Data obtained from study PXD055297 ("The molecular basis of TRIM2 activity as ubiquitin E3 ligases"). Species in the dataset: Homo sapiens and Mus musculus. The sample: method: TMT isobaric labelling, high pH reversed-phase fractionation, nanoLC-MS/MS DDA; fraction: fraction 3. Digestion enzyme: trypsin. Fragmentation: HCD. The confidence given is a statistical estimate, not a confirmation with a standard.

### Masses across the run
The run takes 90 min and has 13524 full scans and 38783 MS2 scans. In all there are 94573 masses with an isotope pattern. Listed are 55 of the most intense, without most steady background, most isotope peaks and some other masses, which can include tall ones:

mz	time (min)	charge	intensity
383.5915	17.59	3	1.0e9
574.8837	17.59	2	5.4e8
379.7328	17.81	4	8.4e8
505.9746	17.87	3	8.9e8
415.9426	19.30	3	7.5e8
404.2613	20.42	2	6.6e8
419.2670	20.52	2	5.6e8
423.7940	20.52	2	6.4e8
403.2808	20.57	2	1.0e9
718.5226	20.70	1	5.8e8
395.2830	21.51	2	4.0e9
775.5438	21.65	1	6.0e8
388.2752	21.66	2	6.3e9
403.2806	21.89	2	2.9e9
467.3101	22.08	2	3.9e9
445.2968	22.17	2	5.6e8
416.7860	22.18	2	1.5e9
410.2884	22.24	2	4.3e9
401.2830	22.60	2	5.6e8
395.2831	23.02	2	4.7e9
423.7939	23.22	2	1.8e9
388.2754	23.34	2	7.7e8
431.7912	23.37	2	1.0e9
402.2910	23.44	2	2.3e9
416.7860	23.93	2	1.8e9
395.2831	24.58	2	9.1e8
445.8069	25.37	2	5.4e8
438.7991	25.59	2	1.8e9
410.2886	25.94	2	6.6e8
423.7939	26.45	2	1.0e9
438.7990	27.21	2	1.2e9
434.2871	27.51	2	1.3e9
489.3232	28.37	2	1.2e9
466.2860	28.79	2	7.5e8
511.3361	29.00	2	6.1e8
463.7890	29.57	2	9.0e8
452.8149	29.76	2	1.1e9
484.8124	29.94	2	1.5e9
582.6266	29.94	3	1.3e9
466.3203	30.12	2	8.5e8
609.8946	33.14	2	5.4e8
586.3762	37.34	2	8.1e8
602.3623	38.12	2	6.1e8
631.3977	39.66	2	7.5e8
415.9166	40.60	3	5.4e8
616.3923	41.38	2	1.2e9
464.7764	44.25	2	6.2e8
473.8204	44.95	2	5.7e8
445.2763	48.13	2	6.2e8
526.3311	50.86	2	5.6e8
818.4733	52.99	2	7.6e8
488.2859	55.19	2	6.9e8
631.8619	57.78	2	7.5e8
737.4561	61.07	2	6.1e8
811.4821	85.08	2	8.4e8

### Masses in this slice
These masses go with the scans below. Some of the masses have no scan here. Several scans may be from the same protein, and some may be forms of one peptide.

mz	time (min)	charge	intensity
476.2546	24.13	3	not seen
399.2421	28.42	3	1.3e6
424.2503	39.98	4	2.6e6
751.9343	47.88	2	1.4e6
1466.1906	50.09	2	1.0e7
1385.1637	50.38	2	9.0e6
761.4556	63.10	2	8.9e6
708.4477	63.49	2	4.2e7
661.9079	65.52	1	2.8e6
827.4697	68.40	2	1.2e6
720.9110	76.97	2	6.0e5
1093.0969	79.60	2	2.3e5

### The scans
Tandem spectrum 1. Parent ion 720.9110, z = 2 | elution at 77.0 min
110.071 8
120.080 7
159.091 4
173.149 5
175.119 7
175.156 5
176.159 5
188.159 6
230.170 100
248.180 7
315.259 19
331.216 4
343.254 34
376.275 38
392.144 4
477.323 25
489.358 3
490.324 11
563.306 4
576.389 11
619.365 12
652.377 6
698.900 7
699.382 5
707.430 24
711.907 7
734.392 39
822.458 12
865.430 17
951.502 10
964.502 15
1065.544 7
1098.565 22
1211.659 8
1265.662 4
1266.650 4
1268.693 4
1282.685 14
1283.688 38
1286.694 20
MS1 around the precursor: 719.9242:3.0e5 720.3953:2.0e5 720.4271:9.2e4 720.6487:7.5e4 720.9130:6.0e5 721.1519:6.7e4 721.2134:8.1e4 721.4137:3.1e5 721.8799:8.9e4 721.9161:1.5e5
Possible peptides:
1. [TMT6plex]-LFEDMVTK[TMT6plex] 99%
Protein: F-box only protein 41 (Fbxo41, Q6NS60)
Identified fragments: immonium F (120.080), intact tag (230.170), a1 (315.259), b1 (343.254), y1 (376.275), int FED (392.144), y2 (477.323), b2 (490.324), y3 (576.389), b3 (619.365), y4 (707.430), prec-H2O²⁺ (711.907), b4 (734.392), y5 (822.458), b5 (865.430), y6 (951.502), b6 (964.502), b7 (1065.544), y7 (1098.565)

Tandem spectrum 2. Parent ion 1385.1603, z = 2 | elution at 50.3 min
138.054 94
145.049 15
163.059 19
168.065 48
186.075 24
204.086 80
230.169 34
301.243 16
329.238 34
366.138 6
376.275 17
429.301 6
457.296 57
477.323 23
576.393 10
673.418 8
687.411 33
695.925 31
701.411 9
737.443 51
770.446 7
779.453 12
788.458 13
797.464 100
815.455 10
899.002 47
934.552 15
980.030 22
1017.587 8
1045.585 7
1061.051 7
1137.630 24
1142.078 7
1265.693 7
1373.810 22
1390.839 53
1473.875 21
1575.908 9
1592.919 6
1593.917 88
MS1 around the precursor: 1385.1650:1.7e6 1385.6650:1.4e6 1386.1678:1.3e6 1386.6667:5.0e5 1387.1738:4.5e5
Possible peptides:
1. [TMT6plex]-VQPFN[Glycan:HexNAc2Hex6]VTK[TMT6plex] 90%
Protein: Isoform LAMP-2C of Lysosome-associated membrane glycoprotein 2 (Lamp2, P17047-3) (or a close relative)
Identified fragments: ox HexNAc fragment (138.054), ox HexNAc-2H2O (168.065), ox HexNAc-H2O (186.075), ox HexNAc (204.086), intact tag (230.169), a1 (301.243), b1 (329.238), ox HexHexNAc (366.138), y1 (376.275), a2 (429.301), b2 (457.296), y2 (477.323), y3 (576.393), a4 (673.418), Y0²⁺ (695.925), b4 (701.411), b5 (815.455), Y2²⁺ (899.002), y6 (934.552), Y3²⁺ (980.030), y7-NH3 (1045.585), Y4²⁺ (1061.051), Y5²⁺ (1142.078), Y0 (1390.839), Y1 (1593.917)

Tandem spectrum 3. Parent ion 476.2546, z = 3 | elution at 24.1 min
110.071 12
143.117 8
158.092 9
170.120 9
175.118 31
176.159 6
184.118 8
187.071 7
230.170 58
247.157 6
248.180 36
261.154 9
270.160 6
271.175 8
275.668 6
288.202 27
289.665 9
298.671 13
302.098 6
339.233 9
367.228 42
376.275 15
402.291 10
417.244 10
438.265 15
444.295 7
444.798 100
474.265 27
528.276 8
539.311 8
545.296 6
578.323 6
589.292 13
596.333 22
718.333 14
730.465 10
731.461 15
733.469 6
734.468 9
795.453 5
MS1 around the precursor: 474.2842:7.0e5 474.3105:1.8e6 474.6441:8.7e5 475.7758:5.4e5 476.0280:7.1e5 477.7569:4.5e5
Possible peptides:
1. [TMT6plex]-HATGIEDGELR 99%
Protein: Cullin-4B (Cul4b, A2A432)
Identified fragments: immonium H (110.071), y1-NH3 (158.092), y1 (175.118), b1²⁺ (184.118), int GE (187.071), intact tag (230.170), b3-H2O²⁺ (261.154), b3²⁺ (270.160), y2-NH3 (271.175), y2 (288.202), b4-H2O²⁺ (289.665), b4²⁺ (298.671), int EDG (302.098), a1 (339.233), b1 (367.228), y3 (417.244), b2 (438.265), y4 (474.265), b3 (539.311), b4-H2O (578.323), y5 (589.292), b4 (596.333), y6 (718.333)

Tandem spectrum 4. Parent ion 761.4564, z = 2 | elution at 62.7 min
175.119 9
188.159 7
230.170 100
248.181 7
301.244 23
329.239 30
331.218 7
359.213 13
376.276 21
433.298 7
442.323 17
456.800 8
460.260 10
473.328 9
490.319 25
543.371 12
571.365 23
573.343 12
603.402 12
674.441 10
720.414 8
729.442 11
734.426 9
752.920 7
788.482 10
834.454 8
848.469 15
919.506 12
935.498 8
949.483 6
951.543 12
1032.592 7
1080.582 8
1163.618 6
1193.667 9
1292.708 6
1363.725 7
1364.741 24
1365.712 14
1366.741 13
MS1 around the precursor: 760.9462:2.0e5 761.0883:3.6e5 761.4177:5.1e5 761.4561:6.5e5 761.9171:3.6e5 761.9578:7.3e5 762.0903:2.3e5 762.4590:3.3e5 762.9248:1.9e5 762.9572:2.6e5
Possible peptides:
1. [TMT6plex]-VLEYNALGGK[TMT6plex] 95%
2. [TMT6plex]-VLEYNAIGGK[TMT6plex] 5%
The sequence fits with Ile and with Leu.
Protein: Farnesyl pyrophosphate synthase (Fdps, Q920E5)
Identified fragments under the best match: intact tag (230.170), a1 (301.244), b1 (329.239), y1 (376.276), y2 (433.298), b2 (442.323), y3 (490.319), a3 (543.371), b3 (571.365), y4 (603.402), y5 (674.441), b4 (734.426), y6 (788.482), b5 (848.469), b6 (919.506), y7 (951.543), b7 (1032.592), y8 (1080.582), y9 (1193.667)

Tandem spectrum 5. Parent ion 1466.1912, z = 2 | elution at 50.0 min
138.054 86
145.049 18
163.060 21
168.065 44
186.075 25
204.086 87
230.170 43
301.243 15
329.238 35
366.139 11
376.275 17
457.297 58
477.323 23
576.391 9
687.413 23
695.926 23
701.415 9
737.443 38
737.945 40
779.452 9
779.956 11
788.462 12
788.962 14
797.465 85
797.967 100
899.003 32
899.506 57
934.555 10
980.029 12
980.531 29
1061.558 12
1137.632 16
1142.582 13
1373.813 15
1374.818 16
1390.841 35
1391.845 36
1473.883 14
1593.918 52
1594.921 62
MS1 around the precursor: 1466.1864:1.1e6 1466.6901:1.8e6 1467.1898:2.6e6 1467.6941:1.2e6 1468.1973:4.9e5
Possible peptides:
1. [TMT6plex]-VQPFN[Glycan:HexNAc2Hex7]VTK[TMT6plex] 90%
Protein: Isoform LAMP-2C of Lysosome-associated membrane glycoprotein 2 (Lamp2, P17047-3) (or a close relative)
Identified fragments: ox HexNAc fragment (138.054), ox HexNAc-2H2O (168.065), ox HexNAc-H2O (186.075), ox HexNAc (204.086), intact tag (230.170), a1 (301.243), b1 (329.238), ox HexHexNAc (366.139), y1 (376.275), b2 (457.297), y2 (477.323), y3 (576.391), Y0²⁺ (695.926), b4 (701.415), Y2²⁺ (899.003), Y2²⁺ iso1 (899.506), y6 (934.555), Y3²⁺ (980.029), Y0 (1390.841), Y0 iso1 (1391.845), Y1 (1593.918), Y1 iso1 (1594.921)

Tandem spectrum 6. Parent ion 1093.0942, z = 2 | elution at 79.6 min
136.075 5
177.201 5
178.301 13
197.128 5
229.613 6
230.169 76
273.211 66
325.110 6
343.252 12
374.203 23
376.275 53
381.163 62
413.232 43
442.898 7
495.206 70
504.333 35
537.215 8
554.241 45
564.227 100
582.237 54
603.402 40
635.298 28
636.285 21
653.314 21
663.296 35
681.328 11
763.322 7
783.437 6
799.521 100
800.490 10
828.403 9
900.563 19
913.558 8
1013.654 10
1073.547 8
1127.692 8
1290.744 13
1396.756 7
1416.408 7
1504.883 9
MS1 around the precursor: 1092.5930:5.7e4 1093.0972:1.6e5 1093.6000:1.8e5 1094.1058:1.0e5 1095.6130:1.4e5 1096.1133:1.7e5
Possible peptides:
1. [TMT6plex]-C[Trioxidation]NSVLTYNLTPVVQK[TMT6plex] 90%
Protein: Isoform LAMP-2C of Lysosome-associated membrane glycoprotein 2 (Lamp2, P17047-3) (or a close relative)
Identified fragments: immonium Y (136.075), int PV (197.128), intact tag (230.169), y1 (376.275), b1 (381.163), b2 (495.206), y2 (504.333), a3 (554.241), b3-H2O (564.227), b3 (582.237), y3 (603.402), b4-H2O (663.296), y5 (799.521), y6 (900.563), y7 (1013.654), y8 (1127.692), y11 (1504.883)

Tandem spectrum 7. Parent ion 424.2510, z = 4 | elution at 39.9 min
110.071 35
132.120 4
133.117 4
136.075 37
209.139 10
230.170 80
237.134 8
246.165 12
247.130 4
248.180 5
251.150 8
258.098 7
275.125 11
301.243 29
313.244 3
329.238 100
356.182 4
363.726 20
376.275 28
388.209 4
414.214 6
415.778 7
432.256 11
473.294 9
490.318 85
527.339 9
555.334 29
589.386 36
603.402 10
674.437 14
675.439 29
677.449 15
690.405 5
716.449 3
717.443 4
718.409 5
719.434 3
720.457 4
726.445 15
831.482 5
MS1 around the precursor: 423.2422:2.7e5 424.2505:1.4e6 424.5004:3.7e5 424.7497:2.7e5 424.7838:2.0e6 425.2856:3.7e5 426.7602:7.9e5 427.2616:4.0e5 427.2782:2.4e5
Possible peptides:
1. [TMT6plex]-VPEYLHHVNK[TMT6plex] 99%
Protein: Cullin-4B (Cul4b, A2A432)
Identified fragments: immonium H (110.071), immonium Y (136.075), int HV-CO (209.139), intact tag (230.170), int HV (237.134), int HH-CO (247.130), int LH (251.150), int HH (275.125), a1 (301.243), b1 (329.238), y4²⁺ (363.726), y1 (376.275), int LHH (388.209), int YLH (414.214), y5²⁺ (432.256), y2-NH3 (473.294), y2 (490.318), a3 (527.339), b3 (555.334), y3 (589.386), y4 (726.445), b5 (831.482)

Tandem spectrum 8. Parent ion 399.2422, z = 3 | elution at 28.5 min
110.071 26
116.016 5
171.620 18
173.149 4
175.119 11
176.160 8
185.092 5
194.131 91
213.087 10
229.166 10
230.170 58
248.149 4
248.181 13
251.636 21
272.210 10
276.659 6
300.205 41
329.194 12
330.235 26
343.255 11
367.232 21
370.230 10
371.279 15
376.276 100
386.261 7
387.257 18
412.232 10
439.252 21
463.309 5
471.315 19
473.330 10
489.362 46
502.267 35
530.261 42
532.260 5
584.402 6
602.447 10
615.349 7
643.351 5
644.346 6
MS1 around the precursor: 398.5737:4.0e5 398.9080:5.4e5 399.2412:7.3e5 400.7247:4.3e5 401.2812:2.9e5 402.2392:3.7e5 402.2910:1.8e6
Possible peptides: not identified

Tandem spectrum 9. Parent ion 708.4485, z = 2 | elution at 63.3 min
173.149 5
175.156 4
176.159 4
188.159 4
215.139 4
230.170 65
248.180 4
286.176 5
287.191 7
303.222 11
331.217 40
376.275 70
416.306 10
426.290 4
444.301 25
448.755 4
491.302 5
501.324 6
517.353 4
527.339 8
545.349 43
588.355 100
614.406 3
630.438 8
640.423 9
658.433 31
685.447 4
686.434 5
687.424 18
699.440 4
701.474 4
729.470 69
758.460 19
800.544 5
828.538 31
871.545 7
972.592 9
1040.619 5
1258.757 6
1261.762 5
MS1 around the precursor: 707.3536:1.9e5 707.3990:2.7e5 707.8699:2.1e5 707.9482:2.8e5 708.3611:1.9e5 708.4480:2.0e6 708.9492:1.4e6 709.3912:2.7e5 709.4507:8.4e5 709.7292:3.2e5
Possible peptides:
1. [TMT6plex]-TITIAVPDK[TMT6plex] 99%
Protein: Isoform LAMP-2C of Lysosome-associated membrane glycoprotein 2 (Lamp2, P17047-3) (or a close relative)
Identified fragments: int IT (215.139), intact tag (230.170), int TIA (286.176), a1 (303.222), b1 (331.217), y1 (376.275), a2 (416.306), b2-H2O (426.290), b2 (444.301), y2 (491.302), a3 (517.353), b3-H2O (527.339), b3 (545.349), y3 (588.355), a4 (630.438), b4-H2O (640.423), b4 (658.433), y4 (687.424), prec-H2O²⁺ (699.440), a5 (701.474), b5 (729.470), y5 (758.460), a6 (800.544), b6 (828.538), y6 (871.545), y7 (972.592), b8 (1040.619)

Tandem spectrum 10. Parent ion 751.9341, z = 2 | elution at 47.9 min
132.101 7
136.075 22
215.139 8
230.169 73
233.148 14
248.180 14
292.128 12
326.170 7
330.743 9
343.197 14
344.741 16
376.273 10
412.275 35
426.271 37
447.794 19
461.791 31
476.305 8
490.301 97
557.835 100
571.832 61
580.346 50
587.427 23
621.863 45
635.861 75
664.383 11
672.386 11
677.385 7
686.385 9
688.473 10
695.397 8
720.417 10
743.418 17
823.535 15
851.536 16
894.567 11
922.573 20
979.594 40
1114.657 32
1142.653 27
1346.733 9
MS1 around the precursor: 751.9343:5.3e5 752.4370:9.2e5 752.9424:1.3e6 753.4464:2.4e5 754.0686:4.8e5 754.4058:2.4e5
Possible peptides:
1. [TMT6plex]-K[TMT6plex]TYAGYQTL 99%
Protein: Isoform LAMP-2C of Lysosome-associated membrane glycoprotein 2 (Lamp2, P17047-3) (or a close relative)
Identified fragments: y1 (132.101), immonium Y (136.075), y2-H2O (215.139), intact tag (230.169), y2 (233.148), int YQ (292.128), y3-H2O (343.197), b4²⁺ (461.791), b5²⁺ (490.301), b6²⁺ (571.832), b1 (587.427), b7²⁺ (635.861), b8-H2O²⁺ (677.385), b8²⁺ (686.385), b2 (688.473), prec-NH3²⁺ (743.418), a3 (823.535), b3 (851.536), b4 (922.573), b5 (979.594), a6 (1114.657), b6 (1142.653)

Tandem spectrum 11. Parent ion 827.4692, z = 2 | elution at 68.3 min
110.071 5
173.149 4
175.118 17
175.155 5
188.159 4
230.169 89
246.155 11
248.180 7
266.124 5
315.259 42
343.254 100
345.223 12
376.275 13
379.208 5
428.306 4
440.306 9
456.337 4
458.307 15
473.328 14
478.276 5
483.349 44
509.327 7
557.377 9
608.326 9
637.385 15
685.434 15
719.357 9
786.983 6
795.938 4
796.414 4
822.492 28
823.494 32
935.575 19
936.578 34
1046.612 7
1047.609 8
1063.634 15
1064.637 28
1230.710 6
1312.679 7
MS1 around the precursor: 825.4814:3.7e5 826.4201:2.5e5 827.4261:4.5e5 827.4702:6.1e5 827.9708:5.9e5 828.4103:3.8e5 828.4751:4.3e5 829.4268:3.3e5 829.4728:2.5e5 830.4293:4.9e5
Possible peptides:
1. [TMT6plex]-LPC[Trioxidation]QLHQVIVAR 90%
Protein: Calpain-2 catalytic subunit (Capn2, O08529)
Identified fragments: immonium H (110.071), y1 (175.118), intact tag (230.169), y2 (246.155), int HQ (266.124), a1 (315.259), b1 (343.254), y3 (345.223), int QLH (379.208), b2 (440.306), y4 (458.307), int LHQV (478.276), y5 (557.377), y6 (685.434), b4 (719.357), y7 (822.492), y8 (935.575), y9-NH3 (1046.612), y9-NH3 iso1 (1047.609), y9 (1063.634)

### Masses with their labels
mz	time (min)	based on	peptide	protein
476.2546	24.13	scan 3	[TMT6plex]-HATGIEDGELR	Cul4b
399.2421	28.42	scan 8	no label	-
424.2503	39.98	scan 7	[TMT6plex]-VPEYLHHVNK[TMT6plex]	Cul4b
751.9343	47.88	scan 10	[TMT6plex]-K[TMT6plex]TYAGYQTL	Lamp2 (or a close relative)
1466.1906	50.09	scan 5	[TMT6plex]-VQPFN[Glycan:HexNAc2Hex7]VTK[TMT6plex]	Lamp2 (or a close relative)
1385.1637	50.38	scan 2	[TMT6plex]-VQPFN[Glycan:HexNAc2Hex6]VTK[TMT6plex]	Lamp2 (or a close relative)
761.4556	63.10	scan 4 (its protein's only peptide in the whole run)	[TMT6plex]-VLEYNALGGK[TMT6plex]	Fdps (rests on one peptide)
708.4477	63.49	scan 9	[TMT6plex]-TITIAVPDK[TMT6plex]	Lamp2 (or a close relative)
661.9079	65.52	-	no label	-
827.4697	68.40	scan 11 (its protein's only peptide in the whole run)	[TMT6plex]-LPC[Trioxidation]QLHQVIVAR	Capn2 (rests on one peptide)
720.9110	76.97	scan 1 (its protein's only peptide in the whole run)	[TMT6plex]-LFEDMVTK[TMT6plex]	Fbxo41 (rests on one peptide)
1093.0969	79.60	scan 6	[TMT6plex]-C[Trioxidation]NSVLTYNLTPVVQK[TMT6plex]	Lamp2 (or a close relative)

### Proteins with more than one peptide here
- Scans 2, 5, 6, 9 and 10: 4 peptides of Isoform LAMP-2C of Lysosome-associated membrane glycoprotein 2 (Lamp2, P17047-3). These scans cover residues 59-67, 149-163, 357-364 and 407-415 of its 415 residues. Each could also come from a close relative.
- Scans 3 and 7: 2 peptides of Cullin-4B (Cul4b, A2A432). These scans cover residues 467-476 and 826-836 of its 970 residues.